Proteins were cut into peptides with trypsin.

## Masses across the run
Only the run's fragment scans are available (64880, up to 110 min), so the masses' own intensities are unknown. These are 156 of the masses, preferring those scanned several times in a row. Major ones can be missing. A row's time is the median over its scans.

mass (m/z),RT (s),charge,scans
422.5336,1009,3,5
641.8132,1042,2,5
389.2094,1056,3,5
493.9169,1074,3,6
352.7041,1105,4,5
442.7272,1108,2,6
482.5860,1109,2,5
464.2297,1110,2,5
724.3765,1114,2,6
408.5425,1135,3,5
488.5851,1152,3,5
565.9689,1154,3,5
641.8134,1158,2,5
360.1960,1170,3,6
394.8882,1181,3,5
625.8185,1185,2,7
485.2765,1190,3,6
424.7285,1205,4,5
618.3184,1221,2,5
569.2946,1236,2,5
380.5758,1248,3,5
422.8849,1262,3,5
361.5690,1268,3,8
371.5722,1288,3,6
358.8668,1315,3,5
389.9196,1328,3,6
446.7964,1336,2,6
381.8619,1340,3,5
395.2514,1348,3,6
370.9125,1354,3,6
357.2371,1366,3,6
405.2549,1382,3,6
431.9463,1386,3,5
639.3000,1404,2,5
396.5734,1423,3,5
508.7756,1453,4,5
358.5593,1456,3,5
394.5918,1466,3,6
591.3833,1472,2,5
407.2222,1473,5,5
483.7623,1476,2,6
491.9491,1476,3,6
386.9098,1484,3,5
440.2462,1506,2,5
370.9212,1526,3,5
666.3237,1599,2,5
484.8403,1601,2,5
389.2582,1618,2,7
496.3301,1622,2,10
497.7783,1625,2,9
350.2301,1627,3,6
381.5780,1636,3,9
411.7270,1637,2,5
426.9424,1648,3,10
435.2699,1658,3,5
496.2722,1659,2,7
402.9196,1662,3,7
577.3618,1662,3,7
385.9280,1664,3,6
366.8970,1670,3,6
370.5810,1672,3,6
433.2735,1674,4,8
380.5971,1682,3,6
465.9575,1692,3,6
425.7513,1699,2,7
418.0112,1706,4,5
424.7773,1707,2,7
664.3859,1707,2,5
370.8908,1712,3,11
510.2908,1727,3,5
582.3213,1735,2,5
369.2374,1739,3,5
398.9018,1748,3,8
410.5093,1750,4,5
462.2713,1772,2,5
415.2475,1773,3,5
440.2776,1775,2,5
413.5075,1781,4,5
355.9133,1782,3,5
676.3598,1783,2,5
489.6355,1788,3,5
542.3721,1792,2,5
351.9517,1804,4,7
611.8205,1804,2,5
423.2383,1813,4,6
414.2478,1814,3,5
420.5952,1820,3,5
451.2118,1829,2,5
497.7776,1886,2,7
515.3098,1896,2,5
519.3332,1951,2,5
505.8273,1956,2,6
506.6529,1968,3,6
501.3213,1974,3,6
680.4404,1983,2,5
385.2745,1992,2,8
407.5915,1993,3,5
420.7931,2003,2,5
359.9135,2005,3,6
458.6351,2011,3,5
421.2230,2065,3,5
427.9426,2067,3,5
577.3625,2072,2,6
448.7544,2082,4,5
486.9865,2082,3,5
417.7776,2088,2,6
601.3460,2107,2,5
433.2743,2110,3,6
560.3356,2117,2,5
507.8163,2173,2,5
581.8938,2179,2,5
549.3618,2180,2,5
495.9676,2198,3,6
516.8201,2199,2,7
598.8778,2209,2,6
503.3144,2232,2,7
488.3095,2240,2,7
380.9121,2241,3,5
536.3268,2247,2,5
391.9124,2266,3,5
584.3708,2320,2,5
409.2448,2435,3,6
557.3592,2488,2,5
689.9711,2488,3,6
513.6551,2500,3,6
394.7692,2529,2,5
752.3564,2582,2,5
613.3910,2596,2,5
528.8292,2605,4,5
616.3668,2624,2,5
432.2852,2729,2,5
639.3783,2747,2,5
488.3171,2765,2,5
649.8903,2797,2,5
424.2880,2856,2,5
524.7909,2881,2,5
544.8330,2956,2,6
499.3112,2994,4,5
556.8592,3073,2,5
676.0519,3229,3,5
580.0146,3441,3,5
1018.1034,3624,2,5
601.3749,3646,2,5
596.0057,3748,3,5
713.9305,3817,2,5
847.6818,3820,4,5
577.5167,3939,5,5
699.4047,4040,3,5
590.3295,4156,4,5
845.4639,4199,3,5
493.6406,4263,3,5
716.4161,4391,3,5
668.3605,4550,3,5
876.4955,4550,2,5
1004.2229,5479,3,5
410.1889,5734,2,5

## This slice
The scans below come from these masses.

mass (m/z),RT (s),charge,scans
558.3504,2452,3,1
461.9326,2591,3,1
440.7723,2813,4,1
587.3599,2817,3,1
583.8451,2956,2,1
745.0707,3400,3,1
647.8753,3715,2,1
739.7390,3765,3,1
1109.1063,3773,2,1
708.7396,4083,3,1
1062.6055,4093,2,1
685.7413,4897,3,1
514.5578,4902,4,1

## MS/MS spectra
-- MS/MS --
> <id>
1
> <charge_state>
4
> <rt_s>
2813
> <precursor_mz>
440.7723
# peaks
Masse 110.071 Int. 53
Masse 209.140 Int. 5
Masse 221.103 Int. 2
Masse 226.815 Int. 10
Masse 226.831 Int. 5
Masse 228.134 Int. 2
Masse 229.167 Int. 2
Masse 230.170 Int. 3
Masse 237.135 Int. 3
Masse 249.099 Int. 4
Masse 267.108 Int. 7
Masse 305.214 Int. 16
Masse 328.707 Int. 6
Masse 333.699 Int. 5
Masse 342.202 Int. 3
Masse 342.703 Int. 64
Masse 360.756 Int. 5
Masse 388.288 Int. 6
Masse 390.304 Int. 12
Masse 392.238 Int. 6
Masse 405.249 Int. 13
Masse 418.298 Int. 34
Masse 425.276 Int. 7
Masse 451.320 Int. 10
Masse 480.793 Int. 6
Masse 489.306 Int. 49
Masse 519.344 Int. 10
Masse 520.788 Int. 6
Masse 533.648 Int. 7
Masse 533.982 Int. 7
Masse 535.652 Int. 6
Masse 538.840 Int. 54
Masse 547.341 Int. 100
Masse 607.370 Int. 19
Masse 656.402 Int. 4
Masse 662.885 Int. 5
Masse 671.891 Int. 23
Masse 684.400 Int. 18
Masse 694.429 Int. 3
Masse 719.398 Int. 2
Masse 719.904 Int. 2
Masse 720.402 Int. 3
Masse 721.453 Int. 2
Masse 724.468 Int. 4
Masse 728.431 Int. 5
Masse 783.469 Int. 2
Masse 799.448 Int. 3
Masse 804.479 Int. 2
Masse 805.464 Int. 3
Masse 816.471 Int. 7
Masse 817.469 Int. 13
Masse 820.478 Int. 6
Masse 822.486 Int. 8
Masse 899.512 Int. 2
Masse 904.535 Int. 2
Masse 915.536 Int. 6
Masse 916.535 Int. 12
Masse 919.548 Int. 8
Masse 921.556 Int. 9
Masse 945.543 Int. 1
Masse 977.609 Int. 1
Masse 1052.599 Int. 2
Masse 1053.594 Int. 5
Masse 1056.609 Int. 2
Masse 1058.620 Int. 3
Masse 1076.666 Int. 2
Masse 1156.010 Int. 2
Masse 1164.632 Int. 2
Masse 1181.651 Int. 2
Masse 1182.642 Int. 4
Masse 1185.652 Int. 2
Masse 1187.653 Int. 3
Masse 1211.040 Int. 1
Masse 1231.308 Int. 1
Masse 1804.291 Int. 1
Sequences that fit:
1. [TMTpro]-IEHVQELK[TMTpro]R - 99%
Fragment matches: 547.341 b2, 342.703 b3 2+, 538.840 y6 2+, 110.071 immonium H, 489.306 y5 2+, 418.298 b1, 671.891 y8 2+, 607.370 y7 2+, 684.400 b3, 305.214 cleaved tag, 405.249 y7 3+, 390.304 a1, 519.344 a2, 267.108 int. EH, 425.276 y4 2+, 480.793 y5-NH3 2+, 392.238 b4 2+, 520.788 b6 2+, 360.756 y3 2+, 209.140 int. HV-CO, 662.885 y8-H2O 2+, 333.699 b3-H2O 2+, 249.099 int. EH-H2O, 656.402 a3, 237.135 int. HV, 783.469 b4, 228.134 int. VQ, 1076.666 y6, 977.609 y5

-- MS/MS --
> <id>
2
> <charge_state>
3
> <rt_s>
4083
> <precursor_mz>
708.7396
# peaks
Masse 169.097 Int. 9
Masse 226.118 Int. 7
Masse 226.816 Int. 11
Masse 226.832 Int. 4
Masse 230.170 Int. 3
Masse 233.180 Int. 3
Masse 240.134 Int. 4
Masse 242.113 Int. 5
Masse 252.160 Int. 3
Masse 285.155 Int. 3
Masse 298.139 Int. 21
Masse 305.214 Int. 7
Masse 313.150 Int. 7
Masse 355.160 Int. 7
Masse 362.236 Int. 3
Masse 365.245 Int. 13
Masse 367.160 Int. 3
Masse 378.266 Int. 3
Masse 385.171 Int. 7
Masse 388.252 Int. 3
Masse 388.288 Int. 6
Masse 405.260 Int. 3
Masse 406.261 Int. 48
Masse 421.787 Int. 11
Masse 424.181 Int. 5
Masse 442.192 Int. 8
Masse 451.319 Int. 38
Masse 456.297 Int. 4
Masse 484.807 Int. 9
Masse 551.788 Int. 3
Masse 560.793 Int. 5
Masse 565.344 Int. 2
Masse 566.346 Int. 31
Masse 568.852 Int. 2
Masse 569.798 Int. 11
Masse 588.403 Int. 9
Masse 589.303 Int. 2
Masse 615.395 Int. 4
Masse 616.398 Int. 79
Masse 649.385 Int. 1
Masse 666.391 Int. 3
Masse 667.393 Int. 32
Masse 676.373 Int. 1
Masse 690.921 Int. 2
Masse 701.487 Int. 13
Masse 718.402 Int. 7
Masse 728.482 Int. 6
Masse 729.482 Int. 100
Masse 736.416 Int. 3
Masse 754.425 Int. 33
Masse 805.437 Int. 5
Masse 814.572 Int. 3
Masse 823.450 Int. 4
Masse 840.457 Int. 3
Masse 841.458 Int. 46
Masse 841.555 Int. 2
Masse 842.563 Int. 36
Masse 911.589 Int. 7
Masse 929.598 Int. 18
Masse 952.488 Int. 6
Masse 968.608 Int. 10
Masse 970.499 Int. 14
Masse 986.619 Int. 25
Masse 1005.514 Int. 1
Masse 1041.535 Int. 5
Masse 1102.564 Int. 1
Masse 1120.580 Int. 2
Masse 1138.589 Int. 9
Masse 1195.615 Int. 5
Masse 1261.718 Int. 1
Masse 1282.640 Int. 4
Sequences that fit:
1. [TMTpro]-TPLIISGPAESSTDK[TMTpro] - 99%
Fragment matches: 729.482 b4, 616.398 b3, 406.261 b1, 841.458 y5, 451.319 y1, 842.563 b5, 754.425 y4, 667.393 y3, 566.346 y2, 986.619 b7, 298.139 int. PAE, 929.598 b6, 970.499 y6, 701.487 a4, 569.798 y8 2+, 968.608 b7-H2O, 169.097 int. PA, 1138.589 y8, 588.403 a3, 911.589 b6-H2O, 355.160 int. GPAE, 226.118 int. GPA, 385.171 int. PAES, 313.150 int. SGPA, 305.214 cleaved tag, 952.488 y6-H2O, 1195.615 y9, 242.113 int. SGP, 1041.535 y7, 560.793 y8-H2O 2+, 823.450 y5-H2O, 1282.640 y10, 736.416 y4-H2O, 378.266 a1, 814.572 a5, 1120.580 y8-H2O, 589.303 y9-H2O 2+, 649.385 y3-H2O

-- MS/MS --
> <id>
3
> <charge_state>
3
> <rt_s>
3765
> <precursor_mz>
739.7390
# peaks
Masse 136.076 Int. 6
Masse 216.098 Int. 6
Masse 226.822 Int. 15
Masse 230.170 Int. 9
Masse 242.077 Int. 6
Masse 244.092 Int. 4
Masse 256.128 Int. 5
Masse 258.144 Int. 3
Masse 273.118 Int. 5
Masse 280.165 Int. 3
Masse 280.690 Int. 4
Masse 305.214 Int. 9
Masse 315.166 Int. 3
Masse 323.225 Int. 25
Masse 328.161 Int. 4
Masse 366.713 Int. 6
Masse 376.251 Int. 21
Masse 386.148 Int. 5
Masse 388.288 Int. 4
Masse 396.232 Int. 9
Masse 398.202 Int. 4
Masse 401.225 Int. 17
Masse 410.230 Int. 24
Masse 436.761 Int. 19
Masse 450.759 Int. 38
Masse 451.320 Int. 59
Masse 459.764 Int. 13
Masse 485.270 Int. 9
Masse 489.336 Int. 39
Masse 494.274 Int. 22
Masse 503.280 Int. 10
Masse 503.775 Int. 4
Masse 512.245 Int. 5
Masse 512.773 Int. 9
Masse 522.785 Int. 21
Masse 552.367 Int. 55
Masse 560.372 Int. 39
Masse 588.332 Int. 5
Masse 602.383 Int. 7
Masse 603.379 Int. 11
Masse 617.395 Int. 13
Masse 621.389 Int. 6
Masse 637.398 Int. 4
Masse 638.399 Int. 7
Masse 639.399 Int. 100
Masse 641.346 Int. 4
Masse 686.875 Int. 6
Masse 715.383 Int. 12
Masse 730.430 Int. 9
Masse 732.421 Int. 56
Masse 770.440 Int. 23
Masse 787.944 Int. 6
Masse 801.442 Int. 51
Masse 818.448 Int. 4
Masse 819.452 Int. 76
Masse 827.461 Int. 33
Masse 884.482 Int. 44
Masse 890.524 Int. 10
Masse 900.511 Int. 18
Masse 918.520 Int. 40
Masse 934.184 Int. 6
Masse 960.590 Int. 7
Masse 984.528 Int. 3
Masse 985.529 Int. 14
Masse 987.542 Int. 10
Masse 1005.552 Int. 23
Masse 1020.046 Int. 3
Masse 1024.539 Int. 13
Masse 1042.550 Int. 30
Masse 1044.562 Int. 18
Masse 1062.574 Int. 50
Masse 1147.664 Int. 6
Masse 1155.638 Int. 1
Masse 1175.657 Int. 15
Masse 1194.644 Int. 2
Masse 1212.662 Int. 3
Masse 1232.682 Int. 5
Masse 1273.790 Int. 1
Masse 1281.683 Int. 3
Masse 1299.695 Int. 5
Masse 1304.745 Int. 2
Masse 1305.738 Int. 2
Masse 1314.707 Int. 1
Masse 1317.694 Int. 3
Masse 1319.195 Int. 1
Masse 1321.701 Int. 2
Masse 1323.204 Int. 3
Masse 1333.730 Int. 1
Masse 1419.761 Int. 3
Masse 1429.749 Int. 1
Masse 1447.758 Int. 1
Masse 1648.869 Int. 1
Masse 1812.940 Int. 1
Sequences that fit:
1. [TMTpro]-AIAGDSVSGLGTGGMSTK[TMTpro] - 99%
Fragment matches: 639.399 y3, 819.452 b6, 451.320 y1, 732.421 b5, 552.367 y2, 801.442 b6-H2O, 1062.574 b9, 884.482 y6, 918.520 b7, 489.336 b2, 560.372 b3, 827.461 y5, 1042.550 y8, 1005.552 b8, 770.440 y4, 376.251 b1, 900.511 b7-H2O, 1044.562 b9-H2O, 1175.657 b10, 985.529 y7, 1024.539 y8-H2O, 617.395 b4, 987.542 b8-H2O, 890.524 a7, 512.773 y8-H2O 2+, 305.214 cleaved tag, 621.389 y3-H2O, 1147.664 a10, 216.098 int. GTG, 1299.695 y11, 1232.682 b11, 273.118 int. GTGG, 244.092 int. AGD, 641.346 y11-H2O 2+, 1212.662 y10, 315.166 int. SGLG, 258.144 int. SGL, 1281.683 y11-H2O, 1194.644 y10-H2O, 1305.738 a12, 1333.730 b12, 1447.758 b14, 1155.638 y9, 1429.749 b14-H2O

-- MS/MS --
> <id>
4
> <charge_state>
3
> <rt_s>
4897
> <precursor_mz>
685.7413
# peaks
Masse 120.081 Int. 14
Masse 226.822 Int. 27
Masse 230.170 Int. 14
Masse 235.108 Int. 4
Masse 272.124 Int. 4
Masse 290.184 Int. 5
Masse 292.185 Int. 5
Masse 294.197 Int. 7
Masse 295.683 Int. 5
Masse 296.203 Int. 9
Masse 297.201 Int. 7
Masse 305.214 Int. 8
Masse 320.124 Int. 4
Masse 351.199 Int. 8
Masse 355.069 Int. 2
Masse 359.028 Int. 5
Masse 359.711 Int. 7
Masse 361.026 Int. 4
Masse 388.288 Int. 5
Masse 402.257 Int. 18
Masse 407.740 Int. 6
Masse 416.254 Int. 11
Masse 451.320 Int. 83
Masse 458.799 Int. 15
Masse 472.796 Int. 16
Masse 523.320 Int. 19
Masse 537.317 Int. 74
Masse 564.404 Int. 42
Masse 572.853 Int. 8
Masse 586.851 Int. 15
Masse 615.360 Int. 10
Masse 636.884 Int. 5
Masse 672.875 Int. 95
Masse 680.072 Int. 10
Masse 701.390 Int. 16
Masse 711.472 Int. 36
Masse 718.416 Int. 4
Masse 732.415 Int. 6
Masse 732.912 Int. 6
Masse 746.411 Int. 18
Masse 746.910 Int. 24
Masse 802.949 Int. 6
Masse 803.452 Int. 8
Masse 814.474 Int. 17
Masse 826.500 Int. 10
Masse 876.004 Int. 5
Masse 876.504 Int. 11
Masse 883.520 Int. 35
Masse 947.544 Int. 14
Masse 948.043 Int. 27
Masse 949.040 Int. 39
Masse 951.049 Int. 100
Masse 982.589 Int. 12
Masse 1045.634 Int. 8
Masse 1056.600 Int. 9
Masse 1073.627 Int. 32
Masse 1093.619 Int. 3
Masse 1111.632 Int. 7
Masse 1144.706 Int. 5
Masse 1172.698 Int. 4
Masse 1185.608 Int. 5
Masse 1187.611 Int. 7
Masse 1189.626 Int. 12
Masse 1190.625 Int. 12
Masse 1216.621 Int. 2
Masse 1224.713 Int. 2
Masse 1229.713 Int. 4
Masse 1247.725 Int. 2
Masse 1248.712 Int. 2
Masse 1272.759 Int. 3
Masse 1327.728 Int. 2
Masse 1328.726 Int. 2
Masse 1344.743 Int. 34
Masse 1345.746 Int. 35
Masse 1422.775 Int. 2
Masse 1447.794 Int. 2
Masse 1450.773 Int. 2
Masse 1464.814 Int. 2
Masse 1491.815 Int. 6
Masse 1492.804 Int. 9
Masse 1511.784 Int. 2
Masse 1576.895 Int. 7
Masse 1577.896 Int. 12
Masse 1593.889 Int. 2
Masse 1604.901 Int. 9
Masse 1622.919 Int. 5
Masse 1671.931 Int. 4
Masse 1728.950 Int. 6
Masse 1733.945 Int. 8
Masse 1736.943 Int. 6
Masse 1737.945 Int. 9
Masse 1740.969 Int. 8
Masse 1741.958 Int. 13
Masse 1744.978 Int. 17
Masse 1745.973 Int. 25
Sequences that fit:
1. [TMTpro]-REQLLEVGDFLK[TMTpro] - 99%
Fragment matches: 672.875 b9 2+, 451.320 y1, 537.317 b6 2+, 564.404 y2, 711.472 y3, 883.520 y5, 1345.746 b9 isotope, 1344.743 b9, 1073.627 b6, 746.910 b10 2+ isotope, 746.411 b10 2+, 814.474 b4-NH3, 472.796 b5 2+, 701.390 b3-NH3, 586.851 b7 2+, 120.081 immonium F, 982.589 y6, 1577.896 y11-H2O isotope, 416.254 b4 2+, 615.360 b8 2+, 680.072 prec-NH3 3+, 826.500 y4, 1604.901 b11, 1056.600 b6-NH3, 305.214 cleaved tag, 1045.634 a6, 803.452 b11 2+ isotope, 351.199 b3-NH3 2+, 1576.895 y11-H2O, 1111.632 y7, 359.711 b3 2+, 802.949 b11 2+, 1491.815 b10, 407.740 b4-NH3 2+, 295.683 b2 2+, 1144.706 a7, 718.416 b3, 320.124 int. GDF, 1172.698 b7, 272.124 int. VGD, 1229.713 b8, 1093.619 y7-H2O, 1328.726 b9-NH3 isotope, 1327.728 b9-NH3, 1224.713 y8

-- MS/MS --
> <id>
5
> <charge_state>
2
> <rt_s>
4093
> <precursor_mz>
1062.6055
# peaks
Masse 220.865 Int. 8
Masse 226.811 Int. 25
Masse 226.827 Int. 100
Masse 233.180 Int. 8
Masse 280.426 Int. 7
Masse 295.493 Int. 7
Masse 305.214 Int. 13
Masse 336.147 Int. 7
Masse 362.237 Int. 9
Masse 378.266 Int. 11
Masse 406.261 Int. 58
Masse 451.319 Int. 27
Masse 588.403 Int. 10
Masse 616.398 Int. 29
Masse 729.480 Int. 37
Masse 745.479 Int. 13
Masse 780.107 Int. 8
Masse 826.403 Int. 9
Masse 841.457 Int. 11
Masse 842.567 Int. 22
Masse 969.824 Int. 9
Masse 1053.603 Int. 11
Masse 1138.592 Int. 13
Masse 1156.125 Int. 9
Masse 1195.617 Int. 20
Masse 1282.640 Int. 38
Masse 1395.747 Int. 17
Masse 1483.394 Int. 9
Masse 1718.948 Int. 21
Same neutral mass as scan 2, in a different charge state and at about the same time. The peaks in common include that scan's b3, b4, b5, y1, y5, y8, y9 and y10.
Sequences that fit:
1. [TMTpro]-TPLIISGPAESSTDK[TMTpro] - 99%
Fragment matches: 406.261 b1, 1282.640 y10, 729.480 b4, 616.398 b3, 451.319 y1, 842.567 b5, 1718.948 y14, 1195.617 y9, 1138.592 y8, 305.214 cleaved tag, 841.457 y5, 1053.603 prec-H2O 2+, 378.266 a1, 588.403 a3

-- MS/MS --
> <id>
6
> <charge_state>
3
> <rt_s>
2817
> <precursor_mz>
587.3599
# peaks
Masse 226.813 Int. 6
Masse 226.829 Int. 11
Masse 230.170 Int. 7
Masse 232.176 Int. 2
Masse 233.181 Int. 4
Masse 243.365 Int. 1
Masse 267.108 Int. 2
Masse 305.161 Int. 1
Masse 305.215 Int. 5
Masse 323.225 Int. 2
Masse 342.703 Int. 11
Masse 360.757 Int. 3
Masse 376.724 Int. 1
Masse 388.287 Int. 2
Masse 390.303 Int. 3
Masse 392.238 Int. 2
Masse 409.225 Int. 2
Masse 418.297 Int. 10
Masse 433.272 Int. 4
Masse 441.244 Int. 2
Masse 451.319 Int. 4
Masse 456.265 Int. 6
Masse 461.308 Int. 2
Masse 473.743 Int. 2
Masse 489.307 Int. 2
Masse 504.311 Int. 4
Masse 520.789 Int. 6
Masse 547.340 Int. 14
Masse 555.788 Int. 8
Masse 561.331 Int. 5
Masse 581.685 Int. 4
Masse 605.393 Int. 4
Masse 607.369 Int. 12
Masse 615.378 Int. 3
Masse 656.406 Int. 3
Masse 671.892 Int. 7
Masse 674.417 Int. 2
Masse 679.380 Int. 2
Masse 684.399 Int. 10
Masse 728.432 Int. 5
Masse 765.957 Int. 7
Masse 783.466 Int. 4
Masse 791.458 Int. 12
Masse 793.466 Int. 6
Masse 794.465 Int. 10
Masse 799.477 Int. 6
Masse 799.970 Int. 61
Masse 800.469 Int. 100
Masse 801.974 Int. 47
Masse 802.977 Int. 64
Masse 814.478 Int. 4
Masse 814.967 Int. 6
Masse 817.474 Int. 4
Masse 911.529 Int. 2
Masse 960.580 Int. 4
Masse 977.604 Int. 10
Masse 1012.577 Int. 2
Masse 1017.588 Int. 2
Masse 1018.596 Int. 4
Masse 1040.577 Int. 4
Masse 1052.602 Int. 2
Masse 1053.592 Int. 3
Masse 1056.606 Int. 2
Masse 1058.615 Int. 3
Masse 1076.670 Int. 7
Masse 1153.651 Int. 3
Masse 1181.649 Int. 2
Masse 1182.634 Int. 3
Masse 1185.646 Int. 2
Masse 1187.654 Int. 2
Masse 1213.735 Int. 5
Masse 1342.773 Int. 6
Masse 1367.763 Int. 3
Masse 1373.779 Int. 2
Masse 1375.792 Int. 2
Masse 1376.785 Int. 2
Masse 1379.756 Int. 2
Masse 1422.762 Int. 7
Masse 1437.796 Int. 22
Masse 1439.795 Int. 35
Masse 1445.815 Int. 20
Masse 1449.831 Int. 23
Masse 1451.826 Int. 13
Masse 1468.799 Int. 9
The same neutral mass as scan 1, in a different charge state and at about the same time. Shared peaks include scan 1's b4 2+, b6 2+, y3 2+, y5, y5 2+, y6, y7 2+ and y8 2+.
Sequences that fit:
1. [TMTpro]-IEHVQELK[TMTpro]R - 99%
Fragment matches: 547.340 b2, 607.369 y7 2+, 342.703 b3 2+, 418.297 b1, 977.604 y5, 684.399 b3, 1076.670 y6, 671.892 y8 2+, 1342.773 y8, 456.265 b5 2+, 520.789 b6 2+, 1213.735 y7, 305.215 cleaved tag, 581.685 prec-NH3 3+, 783.466 b4, 1040.577 b6, 960.580 y5-NH3, 656.406 a3, 360.757 y3 2+, 390.303 a1, 1153.651 b7, 911.529 b5, 392.238 b4 2+, 1012.577 a6, 489.307 y5 2+

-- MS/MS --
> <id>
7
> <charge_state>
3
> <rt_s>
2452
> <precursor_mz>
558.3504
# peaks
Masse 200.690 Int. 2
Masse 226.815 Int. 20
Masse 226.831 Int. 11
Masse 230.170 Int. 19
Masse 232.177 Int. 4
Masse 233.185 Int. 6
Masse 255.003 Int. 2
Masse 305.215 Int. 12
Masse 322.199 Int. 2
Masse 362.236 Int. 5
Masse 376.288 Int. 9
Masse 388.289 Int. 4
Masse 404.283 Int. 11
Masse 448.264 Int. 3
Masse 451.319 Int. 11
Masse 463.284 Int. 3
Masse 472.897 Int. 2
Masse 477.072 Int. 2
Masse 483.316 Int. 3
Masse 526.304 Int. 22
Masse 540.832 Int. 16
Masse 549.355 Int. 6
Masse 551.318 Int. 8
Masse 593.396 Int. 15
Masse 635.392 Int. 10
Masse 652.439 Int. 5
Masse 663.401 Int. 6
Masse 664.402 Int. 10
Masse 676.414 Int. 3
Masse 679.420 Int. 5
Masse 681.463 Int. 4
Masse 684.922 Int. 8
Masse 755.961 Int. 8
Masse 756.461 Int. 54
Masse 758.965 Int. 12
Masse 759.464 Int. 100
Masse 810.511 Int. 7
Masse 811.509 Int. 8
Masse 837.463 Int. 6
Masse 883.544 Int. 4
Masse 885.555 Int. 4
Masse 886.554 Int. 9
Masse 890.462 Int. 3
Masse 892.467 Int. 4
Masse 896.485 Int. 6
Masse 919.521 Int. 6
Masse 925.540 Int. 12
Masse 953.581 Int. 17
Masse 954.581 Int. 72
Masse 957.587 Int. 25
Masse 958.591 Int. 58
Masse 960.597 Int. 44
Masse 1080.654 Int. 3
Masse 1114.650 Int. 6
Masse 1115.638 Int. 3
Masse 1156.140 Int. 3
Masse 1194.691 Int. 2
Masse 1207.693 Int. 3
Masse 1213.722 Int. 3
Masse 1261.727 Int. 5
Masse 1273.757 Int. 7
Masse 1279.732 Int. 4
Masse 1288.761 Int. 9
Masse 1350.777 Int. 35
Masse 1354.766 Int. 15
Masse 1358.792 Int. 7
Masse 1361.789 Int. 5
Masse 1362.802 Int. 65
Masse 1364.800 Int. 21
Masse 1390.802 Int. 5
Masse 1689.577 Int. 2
Sequences that fit:
1. [TMTpro]-VK[TMTpro]EDK[TMTpro]AA - 50%
Fragment matches: 540.832 b4 2+, 593.396 y3, 305.215 cleaved tag, 404.283 b1, 635.392 y6 2+, 376.288 a1, 837.463 y5, 1080.654 b4, 483.316 b3 2+

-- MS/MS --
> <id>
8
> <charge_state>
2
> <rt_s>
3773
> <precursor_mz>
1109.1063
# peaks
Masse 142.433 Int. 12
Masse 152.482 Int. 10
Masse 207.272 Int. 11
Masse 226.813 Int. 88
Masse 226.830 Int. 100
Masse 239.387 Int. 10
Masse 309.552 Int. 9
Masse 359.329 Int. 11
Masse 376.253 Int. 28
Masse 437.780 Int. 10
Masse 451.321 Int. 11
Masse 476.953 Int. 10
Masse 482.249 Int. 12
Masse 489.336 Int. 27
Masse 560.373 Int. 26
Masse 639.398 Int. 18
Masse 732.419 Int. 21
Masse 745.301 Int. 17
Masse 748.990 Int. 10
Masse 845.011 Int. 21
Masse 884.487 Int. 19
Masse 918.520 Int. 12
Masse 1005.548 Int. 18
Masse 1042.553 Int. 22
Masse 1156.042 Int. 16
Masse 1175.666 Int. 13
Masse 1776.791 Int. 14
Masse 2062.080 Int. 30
Same neutral mass as scan 3, in a different charge state and at about the same time. Recurring here: that scan's b5, b7, b8, b10, y1, y3, y6 and y8.
Sequences that fit:
1. [TMTpro]-AIAGDSVSGLGTGGMSTK[TMTpro] - 99%
Fragment matches: 376.253 b1, 489.336 b2, 560.373 b3, 1042.553 y8, 732.419 b5, 884.487 y6, 639.398 y3, 1005.548 b8, 1175.666 b10, 918.520 b7, 451.321 y1

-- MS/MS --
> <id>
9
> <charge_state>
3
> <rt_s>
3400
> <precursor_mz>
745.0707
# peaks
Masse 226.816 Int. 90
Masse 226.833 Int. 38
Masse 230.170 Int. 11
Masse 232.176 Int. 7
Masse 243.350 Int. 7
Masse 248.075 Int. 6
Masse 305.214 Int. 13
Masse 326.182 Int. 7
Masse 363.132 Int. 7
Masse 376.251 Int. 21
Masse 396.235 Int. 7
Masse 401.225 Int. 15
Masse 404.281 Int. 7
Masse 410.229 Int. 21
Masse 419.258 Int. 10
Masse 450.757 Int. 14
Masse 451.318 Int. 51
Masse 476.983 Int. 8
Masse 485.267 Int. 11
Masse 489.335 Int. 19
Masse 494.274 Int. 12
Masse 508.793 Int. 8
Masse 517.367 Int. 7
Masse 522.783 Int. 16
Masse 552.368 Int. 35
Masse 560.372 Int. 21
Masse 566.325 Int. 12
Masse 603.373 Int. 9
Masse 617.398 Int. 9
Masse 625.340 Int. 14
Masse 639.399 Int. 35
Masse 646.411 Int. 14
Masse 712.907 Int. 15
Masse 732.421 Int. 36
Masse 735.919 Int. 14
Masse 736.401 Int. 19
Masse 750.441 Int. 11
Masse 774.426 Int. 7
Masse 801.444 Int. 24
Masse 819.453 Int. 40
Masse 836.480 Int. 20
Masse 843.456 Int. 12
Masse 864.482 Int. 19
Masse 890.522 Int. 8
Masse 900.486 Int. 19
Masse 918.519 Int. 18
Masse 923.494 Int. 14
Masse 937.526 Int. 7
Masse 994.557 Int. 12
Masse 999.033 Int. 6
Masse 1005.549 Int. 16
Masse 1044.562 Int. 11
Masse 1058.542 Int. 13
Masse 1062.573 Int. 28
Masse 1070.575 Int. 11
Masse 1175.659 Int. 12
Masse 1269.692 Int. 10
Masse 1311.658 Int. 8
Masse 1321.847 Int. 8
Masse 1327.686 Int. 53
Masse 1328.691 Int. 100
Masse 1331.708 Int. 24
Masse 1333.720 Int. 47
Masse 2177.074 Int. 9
Compared with scan 8, this peptide measures about 15.99 Da heavier. Shared peaks include that scan's b2, b3, b5, b7, b8, b10, y1 and y3. Shifted by that mass: scan 8's y8 to 1058.542.
Sequences that fit:
1. [TMTpro]-AIAGDSVSGLGTGGM[Oxidation]STK[TMTpro] - 99%
Fragment matches: 451.318 y1, 1333.720 b12, 819.453 b6, 732.421 b5, 552.368 y2, 639.399 y3, 1062.573 b9, 801.444 b6-H2O, 560.372 b3, 376.251 b1, 836.480 y6-CH4SO, 489.335 b2, 918.519 b7, 1005.549 b8, 305.214 cleaved tag, 1058.542 y8, 843.456 y5, 1175.659 b10, 1044.562 b9-H2O, 617.398 b4, 890.522 a7, 363.132 int. TGGM[Oxidation], 937.526 y7-CH4SO

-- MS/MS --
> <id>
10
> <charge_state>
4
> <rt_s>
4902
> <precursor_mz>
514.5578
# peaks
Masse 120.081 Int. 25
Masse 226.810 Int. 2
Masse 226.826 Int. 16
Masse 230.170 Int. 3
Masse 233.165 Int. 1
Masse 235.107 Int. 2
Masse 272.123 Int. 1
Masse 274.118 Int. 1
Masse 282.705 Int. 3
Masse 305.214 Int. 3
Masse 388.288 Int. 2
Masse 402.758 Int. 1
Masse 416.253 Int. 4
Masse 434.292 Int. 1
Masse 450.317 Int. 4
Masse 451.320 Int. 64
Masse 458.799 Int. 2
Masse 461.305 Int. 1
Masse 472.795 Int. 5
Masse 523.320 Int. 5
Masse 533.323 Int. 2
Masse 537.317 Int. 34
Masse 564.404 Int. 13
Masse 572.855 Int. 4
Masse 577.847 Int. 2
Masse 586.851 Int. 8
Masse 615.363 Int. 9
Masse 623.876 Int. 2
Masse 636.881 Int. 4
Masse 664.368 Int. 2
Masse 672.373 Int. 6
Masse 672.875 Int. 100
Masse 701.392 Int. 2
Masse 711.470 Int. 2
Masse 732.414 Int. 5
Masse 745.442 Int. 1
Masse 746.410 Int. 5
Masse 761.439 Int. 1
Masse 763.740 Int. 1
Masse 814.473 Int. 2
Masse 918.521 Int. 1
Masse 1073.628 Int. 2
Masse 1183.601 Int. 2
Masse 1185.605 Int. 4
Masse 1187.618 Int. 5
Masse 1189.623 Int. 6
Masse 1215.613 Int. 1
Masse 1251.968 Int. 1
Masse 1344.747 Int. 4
The same neutral mass as scan 4, at another charge and at about the same time. Shared peaks include that scan's b7 2+, b8 2+, b9, b9 2+, b10 2+, y1, y2 and y3.
Sequences that fit:
1. [TMTpro]-REQLLEVGDFLK[TMTpro] - 99%
Fragment matches: 672.875 b9 2+, 451.320 y1, 537.317 b6 2+, 120.081 immonium F, 564.404 y2, 615.363 b8 2+, 586.851 b7 2+, 472.795 b5 2+, 746.410 b10 2+, 1344.747 b9, 416.253 b4 2+, 305.214 cleaved tag, 282.705 y2 2+, 664.368 b9-NH3 2+, 1073.628 b6, 701.392 b3-NH3, 577.847 b7-H2O 2+, 814.473 b4-NH3, 711.470 y3, 434.292 y1-NH3, 272.123 int. VGD

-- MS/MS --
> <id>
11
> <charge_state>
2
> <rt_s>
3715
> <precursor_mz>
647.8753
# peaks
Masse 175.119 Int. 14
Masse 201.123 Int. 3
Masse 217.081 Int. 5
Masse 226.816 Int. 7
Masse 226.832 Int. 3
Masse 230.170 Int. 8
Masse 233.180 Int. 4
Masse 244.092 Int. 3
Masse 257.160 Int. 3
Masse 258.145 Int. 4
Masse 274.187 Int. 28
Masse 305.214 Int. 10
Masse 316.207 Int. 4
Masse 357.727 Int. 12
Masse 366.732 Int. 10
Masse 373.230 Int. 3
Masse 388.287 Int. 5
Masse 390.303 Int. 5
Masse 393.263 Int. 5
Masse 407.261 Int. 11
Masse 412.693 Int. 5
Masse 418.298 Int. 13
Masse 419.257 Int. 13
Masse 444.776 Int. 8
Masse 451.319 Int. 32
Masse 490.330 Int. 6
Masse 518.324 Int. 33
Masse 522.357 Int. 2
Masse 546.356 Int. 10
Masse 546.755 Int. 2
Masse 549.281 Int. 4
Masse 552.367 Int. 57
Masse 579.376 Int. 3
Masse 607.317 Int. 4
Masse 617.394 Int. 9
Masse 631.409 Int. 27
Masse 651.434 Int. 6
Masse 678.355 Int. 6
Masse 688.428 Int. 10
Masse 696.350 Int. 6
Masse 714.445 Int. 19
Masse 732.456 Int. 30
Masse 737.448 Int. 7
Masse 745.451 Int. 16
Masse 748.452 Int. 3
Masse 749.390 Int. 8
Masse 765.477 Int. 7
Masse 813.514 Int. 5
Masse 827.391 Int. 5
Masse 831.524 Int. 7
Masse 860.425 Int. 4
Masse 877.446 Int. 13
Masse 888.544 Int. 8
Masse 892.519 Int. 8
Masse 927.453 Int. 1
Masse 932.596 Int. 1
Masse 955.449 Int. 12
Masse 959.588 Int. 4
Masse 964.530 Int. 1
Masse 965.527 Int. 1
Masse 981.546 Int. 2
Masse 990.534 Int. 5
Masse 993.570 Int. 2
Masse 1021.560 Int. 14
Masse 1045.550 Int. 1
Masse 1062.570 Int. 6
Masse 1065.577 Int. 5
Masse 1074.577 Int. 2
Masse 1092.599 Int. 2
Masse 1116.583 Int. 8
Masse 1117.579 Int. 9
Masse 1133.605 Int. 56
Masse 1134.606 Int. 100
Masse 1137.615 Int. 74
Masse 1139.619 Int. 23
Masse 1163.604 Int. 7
Sequences that fit:
1. [TMTpro]-LQAAGFEVR - 99%
Fragment matches: 274.187 y2, 745.451 b5, 1021.560 b7, 175.119 y1, 877.446 y8, 418.298 b1, 688.428 b4, 546.356 b2, 305.214 cleaved tag, 617.394 b3, 892.519 b6, 749.390 y7, 678.355 y6, 390.303 a1, 860.425 y8-NH3, 607.317 y5, 257.160 y2-NH3, 993.570 a7
Likely also present: [TMTpro]-NVLTVGASENVTK[TMTpro], 3+, precursor 647.38. Ions: 451.319 y1, 518.324 b2, 552.367 y2, 631.409 b3, 651.434 y3, 732.456 b4, 765.477 y4, 831.524 b5, 888.544 b6, 959.588 b7, 981.546 y6

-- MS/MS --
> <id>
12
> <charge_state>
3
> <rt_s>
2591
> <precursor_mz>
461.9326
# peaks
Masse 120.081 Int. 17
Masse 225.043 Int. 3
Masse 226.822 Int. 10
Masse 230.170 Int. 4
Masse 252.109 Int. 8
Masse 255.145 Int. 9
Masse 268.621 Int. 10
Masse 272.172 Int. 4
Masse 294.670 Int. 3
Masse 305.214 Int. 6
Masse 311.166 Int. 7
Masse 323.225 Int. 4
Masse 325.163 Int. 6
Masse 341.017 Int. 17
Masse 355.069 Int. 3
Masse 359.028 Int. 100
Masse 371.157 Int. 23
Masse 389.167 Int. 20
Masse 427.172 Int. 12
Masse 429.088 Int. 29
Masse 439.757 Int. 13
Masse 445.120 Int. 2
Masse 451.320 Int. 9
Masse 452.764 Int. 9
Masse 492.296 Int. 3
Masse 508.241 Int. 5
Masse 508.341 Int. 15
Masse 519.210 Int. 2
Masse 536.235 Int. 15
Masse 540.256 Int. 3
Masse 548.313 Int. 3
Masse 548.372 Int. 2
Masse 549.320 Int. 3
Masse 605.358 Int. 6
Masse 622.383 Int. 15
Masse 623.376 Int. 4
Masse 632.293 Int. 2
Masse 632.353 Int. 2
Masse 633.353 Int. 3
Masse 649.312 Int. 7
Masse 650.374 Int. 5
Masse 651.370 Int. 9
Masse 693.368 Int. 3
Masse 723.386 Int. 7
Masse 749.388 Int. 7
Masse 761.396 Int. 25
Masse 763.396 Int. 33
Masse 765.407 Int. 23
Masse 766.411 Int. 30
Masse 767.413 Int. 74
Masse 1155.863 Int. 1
Sequences that fit:
1. HNHFLLNGK[TMTpro] - 99%
Fragment matches: 371.157 b3-H2O, 389.167 b3, 120.081 immonium F, 536.235 b4, 508.341 y2, 622.383 y3, 268.621 b4 2+, 451.320 y1, 252.109 b2, 305.214 cleaved tag, 605.358 y3-NH3, 325.163 b5 2+, 508.241 a4, 519.210 b4-NH3, 632.293 b5-NH3

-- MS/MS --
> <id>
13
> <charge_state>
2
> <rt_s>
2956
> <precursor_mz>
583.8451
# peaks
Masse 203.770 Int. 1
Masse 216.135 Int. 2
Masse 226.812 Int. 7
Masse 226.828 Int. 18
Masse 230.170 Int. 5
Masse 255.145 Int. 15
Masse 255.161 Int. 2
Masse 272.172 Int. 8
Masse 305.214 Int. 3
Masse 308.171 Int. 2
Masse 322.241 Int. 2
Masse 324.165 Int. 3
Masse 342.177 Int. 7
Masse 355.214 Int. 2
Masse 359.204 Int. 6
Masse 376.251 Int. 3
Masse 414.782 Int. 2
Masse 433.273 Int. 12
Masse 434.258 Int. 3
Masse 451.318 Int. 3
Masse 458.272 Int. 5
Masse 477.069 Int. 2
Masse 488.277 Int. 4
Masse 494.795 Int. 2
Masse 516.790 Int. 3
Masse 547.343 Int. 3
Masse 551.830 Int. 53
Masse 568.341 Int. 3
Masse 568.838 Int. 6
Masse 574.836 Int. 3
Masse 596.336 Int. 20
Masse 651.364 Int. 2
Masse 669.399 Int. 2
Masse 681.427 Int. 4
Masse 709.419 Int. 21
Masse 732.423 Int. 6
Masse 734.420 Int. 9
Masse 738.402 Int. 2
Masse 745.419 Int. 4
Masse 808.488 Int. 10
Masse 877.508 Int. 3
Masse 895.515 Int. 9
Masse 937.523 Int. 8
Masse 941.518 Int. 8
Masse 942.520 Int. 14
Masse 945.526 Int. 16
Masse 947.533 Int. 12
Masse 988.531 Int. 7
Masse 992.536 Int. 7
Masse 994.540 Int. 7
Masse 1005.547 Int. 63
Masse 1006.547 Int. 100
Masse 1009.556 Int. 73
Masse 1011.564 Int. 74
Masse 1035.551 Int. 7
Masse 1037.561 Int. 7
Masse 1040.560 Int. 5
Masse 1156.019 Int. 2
Sequences that fit:
1. [TMTpro]-QYLVSPR - 98%
Fragment matches: 709.419 b3, 596.336 b2, 255.145 y2-NH3, 433.273 b1, 808.488 b4, 734.420 y6, 895.515 b5, 272.172 y2, 342.177 y3-NH3, 359.204 y3, 458.272 y4, 681.427 a3, 568.341 a2, 574.836 prec-H2O 2+, 305.214 cleaved tag, 877.508 b5-H2O

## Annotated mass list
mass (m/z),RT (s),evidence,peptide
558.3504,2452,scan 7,[TMTpro]-VK[TMTpro]EDK[TMTpro]AA (uncertain)
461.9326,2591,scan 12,HNHFLLNGK[TMTpro]
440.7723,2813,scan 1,[TMTpro]-IEHVQELK[TMTpro]R
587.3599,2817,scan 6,[TMTpro]-IEHVQELK[TMTpro]R
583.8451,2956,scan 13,[TMTpro]-QYLVSPR
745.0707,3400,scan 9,[TMTpro]-AIAGDSVSGLGTGGM[Oxidation]STK[TMTpro]
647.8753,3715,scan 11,[TMTpro]-LQAAGFEVR
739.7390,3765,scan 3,[TMTpro]-AIAGDSVSGLGTGGMSTK[TMTpro]
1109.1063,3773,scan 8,[TMTpro]-AIAGDSVSGLGTGGMSTK[TMTpro]
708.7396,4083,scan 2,[TMTpro]-TPLIISGPAESSTDK[TMTpro]
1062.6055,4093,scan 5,[TMTpro]-TPLIISGPAESSTDK[TMTpro]
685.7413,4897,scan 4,[TMTpro]-REQLLEVGDFLK[TMTpro]
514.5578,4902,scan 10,[TMTpro]-REQLLEVGDFLK[TMTpro]